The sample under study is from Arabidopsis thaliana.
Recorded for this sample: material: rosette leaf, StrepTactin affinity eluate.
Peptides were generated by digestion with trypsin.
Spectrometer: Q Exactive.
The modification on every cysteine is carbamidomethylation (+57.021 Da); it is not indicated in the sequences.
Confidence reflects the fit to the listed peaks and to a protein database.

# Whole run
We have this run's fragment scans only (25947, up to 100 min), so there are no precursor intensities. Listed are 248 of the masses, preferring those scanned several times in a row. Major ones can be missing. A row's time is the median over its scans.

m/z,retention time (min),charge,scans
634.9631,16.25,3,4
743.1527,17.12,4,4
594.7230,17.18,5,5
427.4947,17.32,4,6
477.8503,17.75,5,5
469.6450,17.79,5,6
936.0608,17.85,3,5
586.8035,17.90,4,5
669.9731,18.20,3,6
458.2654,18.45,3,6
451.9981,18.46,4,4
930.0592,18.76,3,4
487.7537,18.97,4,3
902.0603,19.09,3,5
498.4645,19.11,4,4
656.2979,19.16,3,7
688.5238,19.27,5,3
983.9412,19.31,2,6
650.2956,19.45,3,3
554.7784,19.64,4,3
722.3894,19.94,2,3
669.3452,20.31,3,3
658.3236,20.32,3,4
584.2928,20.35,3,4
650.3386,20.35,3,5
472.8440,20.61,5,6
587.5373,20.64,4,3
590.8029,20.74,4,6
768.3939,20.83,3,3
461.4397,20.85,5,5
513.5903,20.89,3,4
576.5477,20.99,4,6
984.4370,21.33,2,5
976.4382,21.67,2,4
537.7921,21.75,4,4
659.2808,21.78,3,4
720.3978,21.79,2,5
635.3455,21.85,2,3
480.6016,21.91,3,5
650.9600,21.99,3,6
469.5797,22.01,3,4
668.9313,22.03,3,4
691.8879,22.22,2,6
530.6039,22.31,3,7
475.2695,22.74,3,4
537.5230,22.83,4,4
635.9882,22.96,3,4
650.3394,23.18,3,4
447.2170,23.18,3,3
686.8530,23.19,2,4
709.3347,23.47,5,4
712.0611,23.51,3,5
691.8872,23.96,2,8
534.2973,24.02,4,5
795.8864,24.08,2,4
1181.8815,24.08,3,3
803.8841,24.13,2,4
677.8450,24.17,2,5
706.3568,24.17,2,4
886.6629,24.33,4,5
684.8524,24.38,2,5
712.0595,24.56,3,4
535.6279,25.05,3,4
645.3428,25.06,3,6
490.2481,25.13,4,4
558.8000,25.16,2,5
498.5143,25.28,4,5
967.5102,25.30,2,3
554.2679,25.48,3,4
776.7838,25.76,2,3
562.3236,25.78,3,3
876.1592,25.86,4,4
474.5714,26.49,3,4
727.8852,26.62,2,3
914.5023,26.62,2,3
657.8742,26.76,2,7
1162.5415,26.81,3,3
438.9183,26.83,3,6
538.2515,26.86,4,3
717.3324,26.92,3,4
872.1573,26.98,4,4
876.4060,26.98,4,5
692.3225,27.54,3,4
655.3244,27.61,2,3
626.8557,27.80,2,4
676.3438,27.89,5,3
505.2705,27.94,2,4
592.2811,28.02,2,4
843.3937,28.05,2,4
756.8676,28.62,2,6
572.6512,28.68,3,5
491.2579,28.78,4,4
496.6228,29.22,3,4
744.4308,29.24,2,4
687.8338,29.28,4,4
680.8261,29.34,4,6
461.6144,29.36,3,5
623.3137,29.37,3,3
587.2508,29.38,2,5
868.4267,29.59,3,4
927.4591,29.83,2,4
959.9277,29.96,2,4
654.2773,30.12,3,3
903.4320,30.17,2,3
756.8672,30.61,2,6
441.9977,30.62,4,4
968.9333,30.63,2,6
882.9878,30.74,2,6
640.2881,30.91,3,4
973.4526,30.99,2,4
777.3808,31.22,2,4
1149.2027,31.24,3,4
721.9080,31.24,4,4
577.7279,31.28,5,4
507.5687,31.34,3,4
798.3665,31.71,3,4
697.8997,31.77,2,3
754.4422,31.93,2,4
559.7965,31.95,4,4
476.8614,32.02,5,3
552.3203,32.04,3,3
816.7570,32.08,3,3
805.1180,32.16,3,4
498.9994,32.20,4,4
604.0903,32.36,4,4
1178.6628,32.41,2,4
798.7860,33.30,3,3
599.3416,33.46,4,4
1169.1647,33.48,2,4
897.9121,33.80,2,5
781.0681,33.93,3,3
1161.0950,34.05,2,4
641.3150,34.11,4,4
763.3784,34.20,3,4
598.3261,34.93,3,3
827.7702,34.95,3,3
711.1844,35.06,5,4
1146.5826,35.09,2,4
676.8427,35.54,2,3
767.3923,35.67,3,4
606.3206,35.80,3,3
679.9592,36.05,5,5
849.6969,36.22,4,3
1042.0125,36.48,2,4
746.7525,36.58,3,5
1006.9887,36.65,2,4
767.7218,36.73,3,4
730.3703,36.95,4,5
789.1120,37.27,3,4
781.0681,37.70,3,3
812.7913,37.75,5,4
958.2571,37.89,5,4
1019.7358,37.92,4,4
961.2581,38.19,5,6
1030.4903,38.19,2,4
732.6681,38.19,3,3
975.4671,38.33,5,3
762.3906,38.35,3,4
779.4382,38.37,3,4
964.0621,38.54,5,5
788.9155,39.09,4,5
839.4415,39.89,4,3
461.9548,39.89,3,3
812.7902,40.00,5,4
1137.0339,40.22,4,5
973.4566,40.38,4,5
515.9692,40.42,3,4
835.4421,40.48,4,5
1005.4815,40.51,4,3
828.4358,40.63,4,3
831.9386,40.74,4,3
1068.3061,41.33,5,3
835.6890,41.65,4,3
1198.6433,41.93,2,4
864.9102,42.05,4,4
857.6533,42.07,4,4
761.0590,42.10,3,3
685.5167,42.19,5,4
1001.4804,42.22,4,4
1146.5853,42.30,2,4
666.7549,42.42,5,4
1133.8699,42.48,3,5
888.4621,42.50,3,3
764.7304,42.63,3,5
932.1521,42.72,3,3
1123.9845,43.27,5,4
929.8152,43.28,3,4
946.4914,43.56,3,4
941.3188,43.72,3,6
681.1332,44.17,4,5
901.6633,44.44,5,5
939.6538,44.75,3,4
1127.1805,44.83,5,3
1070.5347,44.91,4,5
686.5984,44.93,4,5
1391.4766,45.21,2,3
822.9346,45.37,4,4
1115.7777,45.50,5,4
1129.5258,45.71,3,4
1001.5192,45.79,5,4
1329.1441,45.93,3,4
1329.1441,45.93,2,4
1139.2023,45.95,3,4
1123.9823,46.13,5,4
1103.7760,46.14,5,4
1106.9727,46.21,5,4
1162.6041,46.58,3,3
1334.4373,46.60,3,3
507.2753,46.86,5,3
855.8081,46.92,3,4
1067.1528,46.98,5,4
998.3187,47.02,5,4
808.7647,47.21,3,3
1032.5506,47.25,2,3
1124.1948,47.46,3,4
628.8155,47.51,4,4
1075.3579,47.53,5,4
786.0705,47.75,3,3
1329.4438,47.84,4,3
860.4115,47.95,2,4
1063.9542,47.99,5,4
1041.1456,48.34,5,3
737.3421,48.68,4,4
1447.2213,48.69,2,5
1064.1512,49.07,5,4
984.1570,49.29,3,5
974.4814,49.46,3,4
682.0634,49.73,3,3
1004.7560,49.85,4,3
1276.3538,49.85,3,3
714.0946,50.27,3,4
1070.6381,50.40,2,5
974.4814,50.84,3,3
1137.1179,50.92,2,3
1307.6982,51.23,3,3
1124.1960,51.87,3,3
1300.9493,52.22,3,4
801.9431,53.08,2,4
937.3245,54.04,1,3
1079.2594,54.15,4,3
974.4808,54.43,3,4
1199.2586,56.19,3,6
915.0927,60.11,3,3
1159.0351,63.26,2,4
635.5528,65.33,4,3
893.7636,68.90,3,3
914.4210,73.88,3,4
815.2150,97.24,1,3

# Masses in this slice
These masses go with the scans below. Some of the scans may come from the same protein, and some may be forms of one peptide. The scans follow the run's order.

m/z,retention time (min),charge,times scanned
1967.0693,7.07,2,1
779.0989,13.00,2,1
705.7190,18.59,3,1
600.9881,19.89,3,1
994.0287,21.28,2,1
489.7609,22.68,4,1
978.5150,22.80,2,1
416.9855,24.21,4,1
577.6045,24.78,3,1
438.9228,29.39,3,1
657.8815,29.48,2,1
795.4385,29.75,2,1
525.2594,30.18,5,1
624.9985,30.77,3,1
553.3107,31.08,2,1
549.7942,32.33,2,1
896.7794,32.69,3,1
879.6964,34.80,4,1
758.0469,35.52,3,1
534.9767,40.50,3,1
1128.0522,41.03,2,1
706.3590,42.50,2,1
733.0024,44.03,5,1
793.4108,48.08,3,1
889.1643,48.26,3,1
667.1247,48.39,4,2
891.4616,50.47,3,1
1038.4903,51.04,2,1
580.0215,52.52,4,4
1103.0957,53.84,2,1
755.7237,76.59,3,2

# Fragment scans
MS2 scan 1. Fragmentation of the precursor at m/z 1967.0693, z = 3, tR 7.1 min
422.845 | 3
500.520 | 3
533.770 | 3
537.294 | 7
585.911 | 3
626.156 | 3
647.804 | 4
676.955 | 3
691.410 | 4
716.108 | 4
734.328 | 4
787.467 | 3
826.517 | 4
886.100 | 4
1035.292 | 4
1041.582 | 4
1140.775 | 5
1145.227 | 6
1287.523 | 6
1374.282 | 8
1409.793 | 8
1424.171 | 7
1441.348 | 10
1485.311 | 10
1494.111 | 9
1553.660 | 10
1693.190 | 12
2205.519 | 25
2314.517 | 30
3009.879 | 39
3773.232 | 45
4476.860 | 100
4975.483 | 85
Peak identities: none made
Ranking: not identified

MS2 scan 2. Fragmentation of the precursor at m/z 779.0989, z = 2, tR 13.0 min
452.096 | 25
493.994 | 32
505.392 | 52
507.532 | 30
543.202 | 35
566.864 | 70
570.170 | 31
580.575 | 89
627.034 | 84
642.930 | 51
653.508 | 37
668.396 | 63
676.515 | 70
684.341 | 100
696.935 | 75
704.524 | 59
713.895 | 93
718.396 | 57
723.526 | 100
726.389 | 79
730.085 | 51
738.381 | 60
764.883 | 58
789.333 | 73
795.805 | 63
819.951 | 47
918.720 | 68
Peak identities: none made
Ranking: unidentified

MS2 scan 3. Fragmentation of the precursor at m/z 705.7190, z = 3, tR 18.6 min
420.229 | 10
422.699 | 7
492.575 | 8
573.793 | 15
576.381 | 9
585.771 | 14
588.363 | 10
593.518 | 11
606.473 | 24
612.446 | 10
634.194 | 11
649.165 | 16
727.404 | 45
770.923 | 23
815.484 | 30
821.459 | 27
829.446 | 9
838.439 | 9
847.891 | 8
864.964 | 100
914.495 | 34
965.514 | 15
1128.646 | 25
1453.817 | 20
Peak identities: 815.484 y8+, 1128.646 y11+, 1453.817 y14+, 727.404 y14++, 770.923 y15++, 821.459 y16++, 864.964 y17++, 914.495 y18++
Ranking: {"VSTVSTSPIDGQKPGTSGLRK": 0.90}

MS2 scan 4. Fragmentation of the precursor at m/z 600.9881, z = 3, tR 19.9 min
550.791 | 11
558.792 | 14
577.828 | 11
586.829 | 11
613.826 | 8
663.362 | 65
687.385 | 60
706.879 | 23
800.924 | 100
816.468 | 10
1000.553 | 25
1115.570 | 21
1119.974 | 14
Peak identities: 687.385 y7+, 1000.553 y10+, 1115.570 y11+, 663.362 y13++, 706.879 y14++, 800.924 y16++
Ranking: {"TVSTSPIDGQKPGTSGLR": 0.90}

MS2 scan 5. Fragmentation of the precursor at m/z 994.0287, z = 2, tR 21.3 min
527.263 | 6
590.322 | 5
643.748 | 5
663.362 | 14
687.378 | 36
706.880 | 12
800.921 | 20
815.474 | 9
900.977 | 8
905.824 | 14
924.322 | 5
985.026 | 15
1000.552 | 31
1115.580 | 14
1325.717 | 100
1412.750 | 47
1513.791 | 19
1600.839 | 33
Compared with scan 3, the neutral mass is about 128.09 Da lighter. Moved by the same mass, divided by the ion's charge: scan 3's y8+ to 687.378 (y7+ here), y11+ to 1000.552 (y10+ here), y14+ to 1325.717 (y13+ here), y14++ to 663.362 (y13++ here), y15++ to 706.880 (y14++ here).
Peak identities: 590.322 y6+, 687.378 y7+, 815.474 y8+, 1000.552 y10+, 1115.580 y11+, 1325.717 y13+, 663.362 y13++, 1412.750 y14+, 706.880 y14++, 1513.791 y15+, 1600.839 y16+, 800.921 y16++, 900.977 y18++, 985.026 precursor-H2O++
Ranking: {"VSTVSTSPIDGQKPGTSGLR": 0.99}

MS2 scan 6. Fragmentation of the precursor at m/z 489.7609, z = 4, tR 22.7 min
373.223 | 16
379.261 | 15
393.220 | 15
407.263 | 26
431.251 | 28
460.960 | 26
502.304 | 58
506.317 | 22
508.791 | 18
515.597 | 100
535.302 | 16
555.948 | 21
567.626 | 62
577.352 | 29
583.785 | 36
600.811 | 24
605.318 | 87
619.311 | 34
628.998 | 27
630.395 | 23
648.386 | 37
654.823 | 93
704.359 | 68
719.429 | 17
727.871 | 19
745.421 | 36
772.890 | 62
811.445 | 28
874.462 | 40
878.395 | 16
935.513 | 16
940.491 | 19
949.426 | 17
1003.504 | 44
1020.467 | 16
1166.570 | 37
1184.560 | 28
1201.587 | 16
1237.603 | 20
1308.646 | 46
Peak identities: 502.304 y6+, 630.395 y7+, 745.421 y8+, 874.462 y9+, 1003.504 y10+, 1166.570 y11+, 583.785 y11++, 1237.603 y12+, 619.311 y12++, 1308.646 y13+, 654.823 y13++, 704.359 y14++, 772.890 y15++, 515.597 y15+++, 567.626 y17+++, 605.318 y18+++, 628.998 y19+++, 648.386 b7+, 719.429 b8+, 727.871 b14++, 935.513 b10-H2O+
Ranking: {"AALGVHVAAYEEDKAAAAAK": 0.99}

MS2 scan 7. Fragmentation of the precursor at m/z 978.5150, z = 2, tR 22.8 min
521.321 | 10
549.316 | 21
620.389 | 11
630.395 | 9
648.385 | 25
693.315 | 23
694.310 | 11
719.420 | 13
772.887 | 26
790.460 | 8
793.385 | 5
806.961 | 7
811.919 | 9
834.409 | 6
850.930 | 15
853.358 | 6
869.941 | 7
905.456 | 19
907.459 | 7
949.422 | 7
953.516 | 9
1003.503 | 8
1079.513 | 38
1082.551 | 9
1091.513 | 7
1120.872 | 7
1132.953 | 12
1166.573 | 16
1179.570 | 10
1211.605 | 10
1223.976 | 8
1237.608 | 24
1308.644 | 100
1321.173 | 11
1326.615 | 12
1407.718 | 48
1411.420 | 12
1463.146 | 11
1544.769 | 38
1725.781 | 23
Same neutral mass as scan 6, in a different charge state and at about the same time. Recurring here: scan 6's b7+, b8+, y7+, y10+, y11+, y12+, y13+ and y15++.
Peak identities: 630.395 y7+, 1003.503 y10+, 1166.573 y11+, 1237.608 y12+, 1308.644 y13+, 1407.718 y14+, 1544.769 y15+, 772.887 y15++, 850.930 y17++, 907.459 y18++, 549.316 b6+, 648.385 b7+, 719.420 b8+, 790.460 b9+, 953.516 b10+, 1082.551 b11+, 1211.605 b12+, 1326.615 b13+, 834.409 b17++, 869.941 b18++, 905.456 b19++, 521.321 a6+, 620.389 a7+
Ranking: {"AALGVHVAAYEEDKAAAAAK": 0.99}

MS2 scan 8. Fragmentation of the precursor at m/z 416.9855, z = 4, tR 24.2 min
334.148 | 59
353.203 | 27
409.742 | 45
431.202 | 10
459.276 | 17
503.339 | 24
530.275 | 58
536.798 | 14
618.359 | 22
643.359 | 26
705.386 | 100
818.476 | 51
Peak identities: 618.359 y5+, 705.386 y6+, 353.203 y6++, 818.476 y7+, 409.742 y7++
Ranking: {"IITFVSDAISRLSDK": 0.60}

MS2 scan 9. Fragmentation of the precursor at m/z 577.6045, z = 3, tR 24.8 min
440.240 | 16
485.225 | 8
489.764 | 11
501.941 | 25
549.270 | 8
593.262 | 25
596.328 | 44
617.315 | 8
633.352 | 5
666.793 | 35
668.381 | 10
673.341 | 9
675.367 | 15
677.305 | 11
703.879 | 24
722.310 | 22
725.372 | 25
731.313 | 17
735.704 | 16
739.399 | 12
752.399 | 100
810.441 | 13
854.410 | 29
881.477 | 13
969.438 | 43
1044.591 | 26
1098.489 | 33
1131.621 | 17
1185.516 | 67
Peak identities: 440.240 y3+, 596.328 y5+, 725.372 y6+, 854.410 y7+, 969.438 y8+, 485.225 y8++, 1098.489 y9+, 1185.516 y10+, 593.262 y10++, 666.793 y11++, 731.313 y12++, 722.310 y12-H2O++
Ranking: {"VGIEFSEDEEGVQHR": 0.99}

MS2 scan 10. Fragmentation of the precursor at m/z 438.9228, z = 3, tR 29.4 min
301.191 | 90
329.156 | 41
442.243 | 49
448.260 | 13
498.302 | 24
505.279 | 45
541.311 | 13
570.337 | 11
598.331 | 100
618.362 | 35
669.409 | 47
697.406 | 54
Peak identities: 301.191 y3+, 448.260 y4+, 505.279 y5+, 618.362 y6+, 329.156 b3+, 442.243 b4+, 541.311 b5+, 598.331 b6+, 697.406 b7+, 570.337 a6+, 669.409 a7+
Ranking: {"RGDIVGVIGFPGK": 0.99}

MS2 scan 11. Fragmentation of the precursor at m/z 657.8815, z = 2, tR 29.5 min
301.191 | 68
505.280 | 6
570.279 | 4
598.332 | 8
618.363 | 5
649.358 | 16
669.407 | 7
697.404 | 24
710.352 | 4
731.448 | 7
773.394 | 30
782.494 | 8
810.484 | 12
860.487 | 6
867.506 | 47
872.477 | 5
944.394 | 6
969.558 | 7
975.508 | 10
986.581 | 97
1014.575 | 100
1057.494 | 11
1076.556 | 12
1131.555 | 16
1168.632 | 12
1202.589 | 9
Same neutral mass as scan 10, in a different charge state and at about the same time. Recurring here: scan 10's b6+, b7+, y3+, y5+ and y6+.
Peak identities: 301.191 y3+, 505.280 y5+, 618.363 y6+, 598.332 b6+, 697.404 b7+, 810.484 b8+, 867.506 b9+, 1014.575 b10+, 669.407 a7+, 782.494 a8+, 986.581 a10+
Ranking: {"RGDIVGVIGFPGK": 0.99}

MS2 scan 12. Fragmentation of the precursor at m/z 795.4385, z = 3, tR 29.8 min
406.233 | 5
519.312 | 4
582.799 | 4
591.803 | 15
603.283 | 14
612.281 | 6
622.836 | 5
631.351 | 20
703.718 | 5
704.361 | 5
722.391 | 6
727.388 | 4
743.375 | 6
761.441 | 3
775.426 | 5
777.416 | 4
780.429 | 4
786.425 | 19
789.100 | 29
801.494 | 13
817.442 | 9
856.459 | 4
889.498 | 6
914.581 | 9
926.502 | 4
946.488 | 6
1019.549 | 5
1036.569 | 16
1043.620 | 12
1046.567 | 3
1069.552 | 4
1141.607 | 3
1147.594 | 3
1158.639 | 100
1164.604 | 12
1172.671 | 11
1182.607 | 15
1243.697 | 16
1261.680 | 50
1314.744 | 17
Peak identities: none made
Ranking: no peptide assigned

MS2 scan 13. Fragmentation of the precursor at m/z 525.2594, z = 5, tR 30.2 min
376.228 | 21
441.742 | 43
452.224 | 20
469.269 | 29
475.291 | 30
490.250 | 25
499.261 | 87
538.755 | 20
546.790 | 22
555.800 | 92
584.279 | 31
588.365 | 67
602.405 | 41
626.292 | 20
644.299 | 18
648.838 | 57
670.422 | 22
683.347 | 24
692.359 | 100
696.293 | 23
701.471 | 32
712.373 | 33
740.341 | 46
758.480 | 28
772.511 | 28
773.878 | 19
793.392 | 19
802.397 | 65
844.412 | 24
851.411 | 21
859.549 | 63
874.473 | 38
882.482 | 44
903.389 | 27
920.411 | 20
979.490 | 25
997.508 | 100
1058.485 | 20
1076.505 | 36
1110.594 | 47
Peak identities: 584.279 y5+, 712.373 y6+, 882.482 y8+, 441.742 y8++, 997.508 y9+, 499.261 y9++, 1110.594 y10+, 555.800 y10++, 648.838 y11++, 692.359 y12++, 773.878 y13++, 802.397 y14++, 920.411 b8+, 1076.505 b10+, 538.755 b10++, 452.224 y4-NH3+, 979.490 y9-H2O+, 490.250 y9-H2O++, 546.790 y10-H2O++, 683.347 y12-H2O++, 793.392 y14-H2O++, 644.299 b5-NH3+, 903.389 b8-NH3+, 1058.485 b10-H2O+
Ranking: {"QKEQFSDGVGYSWIDGLKDHANK": 0.90}

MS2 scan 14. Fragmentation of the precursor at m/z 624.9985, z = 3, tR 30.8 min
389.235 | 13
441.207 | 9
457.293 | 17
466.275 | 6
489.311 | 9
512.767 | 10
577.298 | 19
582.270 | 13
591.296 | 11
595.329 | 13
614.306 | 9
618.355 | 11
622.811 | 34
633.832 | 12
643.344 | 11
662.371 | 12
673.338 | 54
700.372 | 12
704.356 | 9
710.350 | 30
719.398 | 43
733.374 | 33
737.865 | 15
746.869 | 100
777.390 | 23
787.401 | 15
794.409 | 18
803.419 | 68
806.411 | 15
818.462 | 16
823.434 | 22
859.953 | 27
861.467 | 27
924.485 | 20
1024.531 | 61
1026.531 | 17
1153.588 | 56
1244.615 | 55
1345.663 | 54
Peak identities: 733.374 y6+, 861.467 y7+, 1024.531 y8+, 512.767 y8++, 1244.615 y10+, 622.811 y10++, 1345.663 y11+, 673.338 y11++, 746.869 y12++, 803.419 y13++, 859.953 y14++, 737.865 y12-H2O++, 794.409 y13-H2O++
Ranking: {"GPIIFTGYYKDEIQTK": 0.99}

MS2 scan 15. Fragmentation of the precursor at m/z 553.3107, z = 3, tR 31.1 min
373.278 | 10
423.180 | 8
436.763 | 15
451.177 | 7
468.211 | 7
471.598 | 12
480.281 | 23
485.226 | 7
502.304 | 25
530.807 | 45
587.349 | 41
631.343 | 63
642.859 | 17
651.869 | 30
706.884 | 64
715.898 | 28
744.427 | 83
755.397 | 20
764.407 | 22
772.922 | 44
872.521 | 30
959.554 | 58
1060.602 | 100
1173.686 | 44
Peak identities: 502.304 y4+, 631.343 y5+, 744.427 y6+, 872.521 y7+, 436.763 y7++, 959.554 y8+, 480.281 y8++, 1060.602 y9+, 530.807 y9++, 1173.686 y10+, 587.349 y10++, 651.869 y11++, 715.898 y12++, 772.922 y13++, 642.859 y11-H2O++, 764.407 y13-NH3++, 468.211 b4-NH3+
Ranking: {"LNQEITSKIEEVVR": 0.99}

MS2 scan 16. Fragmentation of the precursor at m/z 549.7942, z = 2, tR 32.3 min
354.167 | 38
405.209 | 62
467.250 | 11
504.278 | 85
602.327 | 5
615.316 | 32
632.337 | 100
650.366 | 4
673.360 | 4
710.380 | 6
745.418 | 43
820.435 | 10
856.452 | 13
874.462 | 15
Peak identities: 632.337 y5+, 745.418 y6+, 874.462 y7+, 354.167 b3+, 467.250 b4+, 615.316 y5-NH3+, 856.452 y7-H2O+
Ranking: {"(-17.03)-QIELEEARK": 0.90}

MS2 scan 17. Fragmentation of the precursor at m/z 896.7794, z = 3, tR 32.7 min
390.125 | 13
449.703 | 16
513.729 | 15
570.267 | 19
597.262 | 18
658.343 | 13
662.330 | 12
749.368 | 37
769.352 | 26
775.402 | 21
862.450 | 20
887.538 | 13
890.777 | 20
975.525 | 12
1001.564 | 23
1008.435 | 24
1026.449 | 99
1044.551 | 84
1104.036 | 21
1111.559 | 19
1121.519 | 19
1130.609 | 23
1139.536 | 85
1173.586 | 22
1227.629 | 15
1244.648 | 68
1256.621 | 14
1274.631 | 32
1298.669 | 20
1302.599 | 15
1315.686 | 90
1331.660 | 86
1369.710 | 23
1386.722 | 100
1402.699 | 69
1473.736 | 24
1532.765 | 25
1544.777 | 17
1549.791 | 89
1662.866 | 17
Peak identities: 1001.564 y8+, 1130.609 y9+, 1244.648 y10+, 1315.686 y11+, 658.343 y11++, 1386.722 y12+, 1549.791 y13+, 775.402 y13++, 1662.866 y14+, 1104.036 y19++, 597.262 b5+, 769.352 b7+, 449.703 b8++, 1026.449 b9+, 513.729 b9++, 1139.536 b10+, 570.267 b10++, 1302.599 b11+, 1227.629 y10-NH3+, 1298.669 y11-NH3+, 1369.710 y12-NH3+, 1532.765 y13-NH3+, 1008.435 b9-H2O+, 1121.519 b10-H2O+, 890.777 precursor-H2O+++
Ranking: {"(-17.03)-QNQKDTAEQIYAANENLQEKLEK": 0.99}

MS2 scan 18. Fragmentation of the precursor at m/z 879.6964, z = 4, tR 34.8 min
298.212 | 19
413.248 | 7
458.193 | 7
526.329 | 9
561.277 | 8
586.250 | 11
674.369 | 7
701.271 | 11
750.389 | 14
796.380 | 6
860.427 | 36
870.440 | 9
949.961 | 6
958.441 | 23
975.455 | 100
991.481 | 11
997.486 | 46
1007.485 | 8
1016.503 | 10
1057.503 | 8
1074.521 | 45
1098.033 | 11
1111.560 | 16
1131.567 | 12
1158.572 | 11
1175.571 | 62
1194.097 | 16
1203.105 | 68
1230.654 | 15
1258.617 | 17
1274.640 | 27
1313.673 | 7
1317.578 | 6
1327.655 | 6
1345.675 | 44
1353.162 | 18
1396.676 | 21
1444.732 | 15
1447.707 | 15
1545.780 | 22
Peak identities: 561.277 y4+, 674.369 y5+, 860.427 y7+, 975.455 y8+, 1074.521 y9+, 1175.571 y10+, 1274.640 y11+, 1345.675 y12+, 1444.732 y13+, 1545.780 y14+, 1016.503 y18++, 1098.033 y19++, 1203.105 y21++, 1353.162 y24++, 1396.676 y25++, 997.486 y27+++, 298.212 b3+, 526.329 b5+, 1111.560 b11+, 1057.503 y9-NH3+, 1327.655 y12-H2O+, 1194.097 y21-H2O++, 1258.617 y22-NH3++, 586.250 internal PTSGDQ
Ranking: {"LAIIDPTSGDQPLYNEDKTVAVTVN(+0.98)GEIYNHK": 0.99}

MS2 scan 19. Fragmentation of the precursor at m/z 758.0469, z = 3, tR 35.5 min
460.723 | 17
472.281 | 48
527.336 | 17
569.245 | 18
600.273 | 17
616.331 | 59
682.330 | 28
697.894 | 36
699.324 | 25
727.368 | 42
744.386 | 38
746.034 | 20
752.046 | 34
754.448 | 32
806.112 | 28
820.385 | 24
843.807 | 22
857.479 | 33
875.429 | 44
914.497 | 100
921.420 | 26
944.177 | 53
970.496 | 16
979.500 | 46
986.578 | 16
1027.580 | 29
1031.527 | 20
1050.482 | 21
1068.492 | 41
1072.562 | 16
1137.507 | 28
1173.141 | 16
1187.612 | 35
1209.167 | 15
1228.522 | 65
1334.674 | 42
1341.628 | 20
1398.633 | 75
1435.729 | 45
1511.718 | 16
Peak identities: 472.281 y4+, 616.331 y6+, 744.386 y7+, 857.479 y8+, 914.497 y9+, 1027.580 y10+, 1187.612 y11+, 1334.674 y12+, 1435.729 y13+, 979.500 y18++, 727.368 y7-NH3+, 970.496 y18-H2O++, 569.245 b5-H2O+, 682.330 b6-H2O+, 820.385 b7-NH3+, 921.420 b8-NH3+, 460.723 b8-H2O++, 1068.492 b9-NH3+, 1228.522 b10-NH3+, 1341.628 b11-NH3+, 1398.633 b12-NH3+, 699.324 b12-H2O++, 1511.718 b13-NH3+, 752.046 precursor-H2O+++
Ranking: {"QWGSQLHTFCIGLQGSPDLK": 0.99}

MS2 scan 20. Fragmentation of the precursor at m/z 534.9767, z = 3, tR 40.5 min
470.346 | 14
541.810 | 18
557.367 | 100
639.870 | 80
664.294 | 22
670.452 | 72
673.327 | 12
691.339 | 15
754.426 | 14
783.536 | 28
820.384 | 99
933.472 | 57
Peak identities: 820.384 y8+, 933.472 y9+, 670.452 b6+, 783.536 b7+
Ranking: {"KILTITLDNASANTK": 0.60}

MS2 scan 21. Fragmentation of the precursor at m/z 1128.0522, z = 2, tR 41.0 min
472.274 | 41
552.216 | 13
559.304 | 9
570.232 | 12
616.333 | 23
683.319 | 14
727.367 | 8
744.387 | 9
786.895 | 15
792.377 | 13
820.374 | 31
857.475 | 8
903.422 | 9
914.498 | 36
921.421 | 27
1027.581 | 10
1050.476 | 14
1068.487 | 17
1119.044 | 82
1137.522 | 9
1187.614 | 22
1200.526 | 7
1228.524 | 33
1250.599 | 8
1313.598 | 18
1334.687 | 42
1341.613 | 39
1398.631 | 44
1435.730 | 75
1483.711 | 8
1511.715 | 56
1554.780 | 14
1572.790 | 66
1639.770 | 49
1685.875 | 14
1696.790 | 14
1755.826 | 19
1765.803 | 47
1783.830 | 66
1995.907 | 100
Compared with scan 19, this peptide measures about 17.03 Da lighter. Shared peaks include scan 19's y6+, y7+, y8+, y9+, y10+, y11+, y12+ and y13+.
Peak identities: 472.274 y4+, 559.304 y5+, 616.333 y6+, 744.387 y7+, 857.475 y8+, 914.498 y9+, 1027.581 y10+, 1187.614 y11+, 1334.687 y12+, 1435.730 y13+, 1572.790 y14+, 786.895 y14++, 1685.875 y15+, 570.232 b5+, 683.319 b6+, 820.374 b7+, 921.421 b8+, 1068.487 b9+, 1228.524 b10+, 1341.613 b11+, 1398.631 b12+, 1511.715 b13+, 1639.770 b14+, 1696.790 b15+, 1783.830 b16+, 1995.907 b18+, 727.367 y7-NH3+, 1554.780 y14-H2O+, 552.216 b5-H2O+, 903.422 b8-H2O+, 1050.476 b9-H2O+, 1765.803 b16-H2O+, 792.377 a7+, 1200.526 a10+, 1483.711 a13+, 1755.826 a16+, 1119.044 precursor-H2O++
Ranking: {"(-17.03)-QWGSQLHTFCIGLQGSPDLK": 0.99}

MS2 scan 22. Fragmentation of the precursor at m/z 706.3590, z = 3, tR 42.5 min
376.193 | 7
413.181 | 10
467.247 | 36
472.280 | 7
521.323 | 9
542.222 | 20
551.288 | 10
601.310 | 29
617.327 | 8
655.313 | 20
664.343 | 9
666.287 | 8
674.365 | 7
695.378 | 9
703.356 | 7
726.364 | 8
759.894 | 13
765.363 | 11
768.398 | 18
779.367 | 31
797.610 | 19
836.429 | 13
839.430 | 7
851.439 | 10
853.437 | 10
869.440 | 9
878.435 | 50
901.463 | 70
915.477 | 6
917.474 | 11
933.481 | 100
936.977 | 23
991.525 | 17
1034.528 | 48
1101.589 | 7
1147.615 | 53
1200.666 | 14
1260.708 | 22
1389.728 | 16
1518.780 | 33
Peak identities: 521.323 y4+, 836.429 y7+, 933.481 y8+, 467.247 y8++, 1034.528 y9+, 1147.615 y10+, 1260.708 y11+, 1389.728 y12+, 695.378 y12++, 1518.780 y13+, 759.894 y13++, 901.463 y15++, 601.310 y15+++, 936.977 y16++, 915.477 y8-H2O+, 413.181 internal PWE, 655.313 internal PWEEI, 768.398 internal PWEEIL
Ranking: {"GWAPWEEILTPEADFARK as its M+1 isotope": 0.99}

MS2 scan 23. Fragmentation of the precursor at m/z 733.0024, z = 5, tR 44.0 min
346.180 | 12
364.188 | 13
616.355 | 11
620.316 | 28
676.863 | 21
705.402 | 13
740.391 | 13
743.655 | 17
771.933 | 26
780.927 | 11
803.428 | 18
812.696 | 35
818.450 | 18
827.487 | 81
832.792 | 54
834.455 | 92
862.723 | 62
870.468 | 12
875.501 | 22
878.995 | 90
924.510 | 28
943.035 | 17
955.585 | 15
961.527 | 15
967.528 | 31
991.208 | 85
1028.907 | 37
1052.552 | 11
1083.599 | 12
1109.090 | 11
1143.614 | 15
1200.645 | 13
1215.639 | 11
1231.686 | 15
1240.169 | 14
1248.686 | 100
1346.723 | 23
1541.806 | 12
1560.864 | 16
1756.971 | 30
Peak identities: 827.487 y7+, 955.585 y8+, 1231.686 y10+, 616.355 y10++, 1346.723 y11+, 1560.864 y13+, 780.927 y13++, 1756.971 y15+, 878.995 y15++, 943.035 y16++, 705.402 y18+++, 1143.614 y20++, 1248.686 y22++, 832.792 y22+++, 875.501 y23+++, 924.510 y24+++, 967.528 y25+++, 991.208 y26+++, 1028.907 y27+++, 1215.639 b23++, 771.933 y13-H2O++, 870.468 y15-NH3++, 1240.169 y22-NH3++, 346.180 internal LSY-H2O, 364.188 internal LSY
Ranking: {"GGVLSYLAEFKPLGDTQKPVTLDFEKPLVELEK": 0.90}

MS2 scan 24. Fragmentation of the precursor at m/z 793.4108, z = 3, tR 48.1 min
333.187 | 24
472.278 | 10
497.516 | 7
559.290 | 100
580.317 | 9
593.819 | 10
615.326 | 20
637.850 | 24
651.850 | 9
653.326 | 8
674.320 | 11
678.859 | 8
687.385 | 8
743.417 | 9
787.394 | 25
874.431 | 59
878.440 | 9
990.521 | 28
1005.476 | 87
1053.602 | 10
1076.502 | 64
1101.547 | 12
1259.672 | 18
Peak identities: 333.187 y2+, 559.290 y4+, 674.320 y5+, 787.394 y6+, 874.431 y7+, 1005.476 y8+, 1076.502 y9+, 651.850 b11++, 687.385 b12++, 593.819 b10-NH3++, 678.859 b12-NH3++
Ranking: {"VPFLDKEFLNVAMSIDPEWK": 0.75, "VPFLDKEFINVAMSIDPEWK": 0.15}
I/L variants: identical fragment masses.

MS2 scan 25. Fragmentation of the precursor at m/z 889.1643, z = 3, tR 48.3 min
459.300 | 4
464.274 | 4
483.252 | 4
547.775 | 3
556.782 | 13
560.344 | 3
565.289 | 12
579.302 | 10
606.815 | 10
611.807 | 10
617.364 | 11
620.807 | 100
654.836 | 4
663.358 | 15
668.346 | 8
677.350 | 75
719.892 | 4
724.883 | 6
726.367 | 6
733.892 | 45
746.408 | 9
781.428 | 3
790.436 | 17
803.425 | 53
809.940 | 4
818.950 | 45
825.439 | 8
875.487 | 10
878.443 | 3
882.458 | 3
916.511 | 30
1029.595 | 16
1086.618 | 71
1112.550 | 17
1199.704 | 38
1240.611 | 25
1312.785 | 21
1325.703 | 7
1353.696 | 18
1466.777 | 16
Peak identities: 1086.618 y10+, 1199.704 y11+, 1312.785 y12+
Ranking: {"VDVYSFGVILMELLTGRKALDVAR": 0.60}

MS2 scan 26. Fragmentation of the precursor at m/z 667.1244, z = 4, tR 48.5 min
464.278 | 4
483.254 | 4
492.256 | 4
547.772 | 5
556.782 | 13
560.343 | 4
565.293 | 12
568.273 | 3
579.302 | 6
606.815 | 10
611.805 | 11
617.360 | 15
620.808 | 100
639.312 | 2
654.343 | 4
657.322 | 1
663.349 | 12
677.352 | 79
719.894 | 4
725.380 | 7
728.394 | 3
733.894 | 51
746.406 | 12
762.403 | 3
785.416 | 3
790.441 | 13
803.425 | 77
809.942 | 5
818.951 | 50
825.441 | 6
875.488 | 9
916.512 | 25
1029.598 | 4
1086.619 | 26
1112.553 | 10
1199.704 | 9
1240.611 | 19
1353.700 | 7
Peak identities: 560.343 y6+, 617.360 y7+, 746.406 y8+, 803.425 y9+, 916.512 y10+, 1029.598 y11+, 1086.619 y12+, 1199.704 y13+, 464.278 b4+, 725.380 b6+, 728.394 y8-H2O+, 785.416 y9-H2O+, 483.254 b9-NH3++, 547.772 b10-NH3++, 611.805 b11-NH3++, 809.942 b15-NH3++
Ranking: {"RLGHNFVGTEQILLGLIGEGTGIAAK as its M+1 isotope": 0.90}

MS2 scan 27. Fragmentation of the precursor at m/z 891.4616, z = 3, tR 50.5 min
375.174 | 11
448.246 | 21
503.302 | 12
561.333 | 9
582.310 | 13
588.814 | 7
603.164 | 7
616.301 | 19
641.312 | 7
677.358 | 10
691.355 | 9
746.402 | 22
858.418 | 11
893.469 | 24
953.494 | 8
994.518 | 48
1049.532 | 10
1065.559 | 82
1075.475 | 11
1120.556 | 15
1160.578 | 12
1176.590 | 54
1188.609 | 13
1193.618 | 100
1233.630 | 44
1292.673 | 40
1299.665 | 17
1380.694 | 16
Peak identities: 448.246 y4+, 561.333 y5+, 746.402 y7+, 893.469 y8+, 994.518 y9+, 1065.559 y10+, 1193.618 y11+, 1292.673 y12+, 503.302 b4+, 1233.630 b10+, 1380.694 b11+, 1176.590 y11-NH3+
Ranking: {"VFKQPNYLENFVQATFNALTAEK": 0.90}

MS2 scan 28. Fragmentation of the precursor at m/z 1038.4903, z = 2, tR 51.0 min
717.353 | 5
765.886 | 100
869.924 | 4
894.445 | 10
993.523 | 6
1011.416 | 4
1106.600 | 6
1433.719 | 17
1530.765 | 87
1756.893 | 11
Peak identities: 894.445 y7+, 993.523 y8+, 1106.600 y9+, 1433.719 y12+, 717.353 y12++, 1530.765 y13+, 765.886 y13++, 869.924 y15-H2O++
Ranking: {"DGFPEPPDDLVSAWDIFR": 0.90}

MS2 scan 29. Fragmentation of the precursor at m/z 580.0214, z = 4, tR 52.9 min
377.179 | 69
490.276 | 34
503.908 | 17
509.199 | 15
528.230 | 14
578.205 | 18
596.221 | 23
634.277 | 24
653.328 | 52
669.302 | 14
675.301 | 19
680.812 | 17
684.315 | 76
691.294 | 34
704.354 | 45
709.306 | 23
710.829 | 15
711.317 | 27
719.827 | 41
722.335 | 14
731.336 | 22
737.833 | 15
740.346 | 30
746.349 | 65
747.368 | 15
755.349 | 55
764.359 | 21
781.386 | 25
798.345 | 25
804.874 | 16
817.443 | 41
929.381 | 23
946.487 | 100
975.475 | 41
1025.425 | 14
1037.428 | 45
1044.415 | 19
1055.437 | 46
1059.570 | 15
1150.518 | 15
Peak identities: none made
Ranking: no reliable match

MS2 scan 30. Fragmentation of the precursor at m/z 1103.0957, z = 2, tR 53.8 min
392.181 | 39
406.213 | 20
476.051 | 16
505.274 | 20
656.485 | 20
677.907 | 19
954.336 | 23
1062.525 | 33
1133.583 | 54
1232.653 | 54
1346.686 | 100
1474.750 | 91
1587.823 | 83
Peak identities: 1062.525 y10+, 1133.583 y11+, 1232.653 y12+, 1346.686 y13+, 1474.750 y14+, 1587.823 y15+, 392.181 b3+, 505.274 b4+
Ranking: {"LYDLLLQNVADLSDLISSGR": 0.90}

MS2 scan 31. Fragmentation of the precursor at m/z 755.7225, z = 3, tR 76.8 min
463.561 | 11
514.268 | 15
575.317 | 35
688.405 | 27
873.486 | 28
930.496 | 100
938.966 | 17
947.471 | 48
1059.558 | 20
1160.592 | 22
Peak identities: 575.317 y5+, 688.405 y6+, 873.486 y8+, 930.496 y9+, 1059.558 y10+, 1160.592 y11+, 947.471 y18++, 938.966 y18-NH3++, 514.268 internal PPGYV
Ranking: {"LIGSPPGYVGYTEGGQLTEAVR as its M+1 isotope": 0.90}

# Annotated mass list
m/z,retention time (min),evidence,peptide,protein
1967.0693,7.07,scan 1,unknown,-
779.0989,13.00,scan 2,unknown,-
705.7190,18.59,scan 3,VSTVSTSPIDGQKPGTSGLRK,At1g23190
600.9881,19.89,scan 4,TVSTSPIDGQKPGTSGLR,At1g23190
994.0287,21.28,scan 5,VSTVSTSPIDGQKPGTSGLR,At1g23190
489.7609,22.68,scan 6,AALGVHVAAYEEDKAAAAAK,ASN2
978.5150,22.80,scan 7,AALGVHVAAYEEDKAAAAAK,ASN2
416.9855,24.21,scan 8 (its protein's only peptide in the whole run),IITFVSDAISRLSDK (uncertain),"NUP205, if the peptide is right (rests on one peptide)"
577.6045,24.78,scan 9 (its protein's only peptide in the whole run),VGIEFSEDEEGVQHR,MCCA (rests on one peptide)
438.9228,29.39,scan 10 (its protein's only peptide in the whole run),RGDIVGVIGFPGK,At3g11710 (rests on one peptide)
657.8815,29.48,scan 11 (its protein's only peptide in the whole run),RGDIVGVIGFPGK,At3g11710 (rests on one peptide)
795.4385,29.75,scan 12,unknown,-
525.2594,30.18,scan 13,QKEQFSDGVGYSWIDGLKDHANK,ASN2 (or a close relative)
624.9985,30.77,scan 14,GPIIFTGYYKDEIQTK,LACS6
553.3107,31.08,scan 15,LNQEITSKIEEVVR,CAC3
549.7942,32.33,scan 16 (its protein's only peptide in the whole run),(-17.03)-QIELEEARK,SMP1 (rests on one peptide)
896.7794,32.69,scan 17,(-17.03)-QNQKDTAEQIYAANENLQEKLEK,CAC3
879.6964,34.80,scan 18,LAIIDPTSGDQPLYNEDKTVAVTVN(+0.98)GEIYNHK,ASN2
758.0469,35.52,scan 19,QWGSQLHTFCIGLQGSPDLK,ASN2
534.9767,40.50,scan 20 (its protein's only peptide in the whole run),KILTITLDNASANTK (uncertain),"hypothetical protein (A0A7G2E9D2), if the peptide is right (rests on one peptide)"
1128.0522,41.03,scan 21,(-17.03)-QWGSQLHTFCIGLQGSPDLK,ASN2
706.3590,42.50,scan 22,GWAPWEEILTPEADFARK as its M+1 isotope,PTAC10
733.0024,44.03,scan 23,GGVLSYLAEFKPLGDTQKPVTLDFEKPLVELEK,CAC3
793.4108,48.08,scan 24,VPFLDKEFLNVAMSIDPEWK (I or L uncertain),ASN2 (or a close relative)
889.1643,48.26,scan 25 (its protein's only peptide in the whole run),VDVYSFGVILMELLTGRKALDVAR (uncertain),"TMK2, if the peptide is right (rests on one peptide)"
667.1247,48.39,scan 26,RLGHNFVGTEQILLGLIGEGTGIAAK as its M+1 isotope,CLPC1 (or a close relative)
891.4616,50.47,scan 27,VFKQPNYLENFVQATFNALTAEK,At1g23190
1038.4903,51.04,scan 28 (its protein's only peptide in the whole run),DGFPEPPDDLVSAWDIFR,LACS3 (rests on one peptide)
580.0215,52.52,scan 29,unknown,-
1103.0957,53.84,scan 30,LYDLLLQNVADLSDLISSGR,Signal recognition particle subunit SRP68 (A0A654GEA1)
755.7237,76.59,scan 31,LIGSPPGYVGYTEGGQLTEAVR as its M+1 isotope,CLPC1 (or a close relative)

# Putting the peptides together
- Scans 3, 4, 5 and 27: 4 peptides of Probable phosphoglucomutase, cytoplasmic 1 (At1g23190, O49299). These scans cover residues 5-25 and 29-51 of its 583 residues.
- Scans 6, 7, 13, 18, 19, 21 and 24: 5 peptides of Asparagine synthetase [glutamine-hydrolyzing] 2 (ASN2, Q9LV77). These scans cover residues 51-82, 257-276, 396-415, 449-471 and 545-564 of its 578 residues. 2 of the peptides could also come from a close relative.
- Scans 15, 17 and 23: 3 peptides of Acetyl-coenzyme A carboxylase carboxyl transferase subunit alpha, chloroplastic (CAC3, Q9LD43). These scans cover residues 77-109 and 632-668 of its 769 residues.
- Scans 26 and 31: 2 peptides of Chaperone protein ClpC1, chloroplastic (CLPC1, Q9FI56). These scans cover residues 115-140 and 686-707 of its 929 residues. Each could also come from a close relative.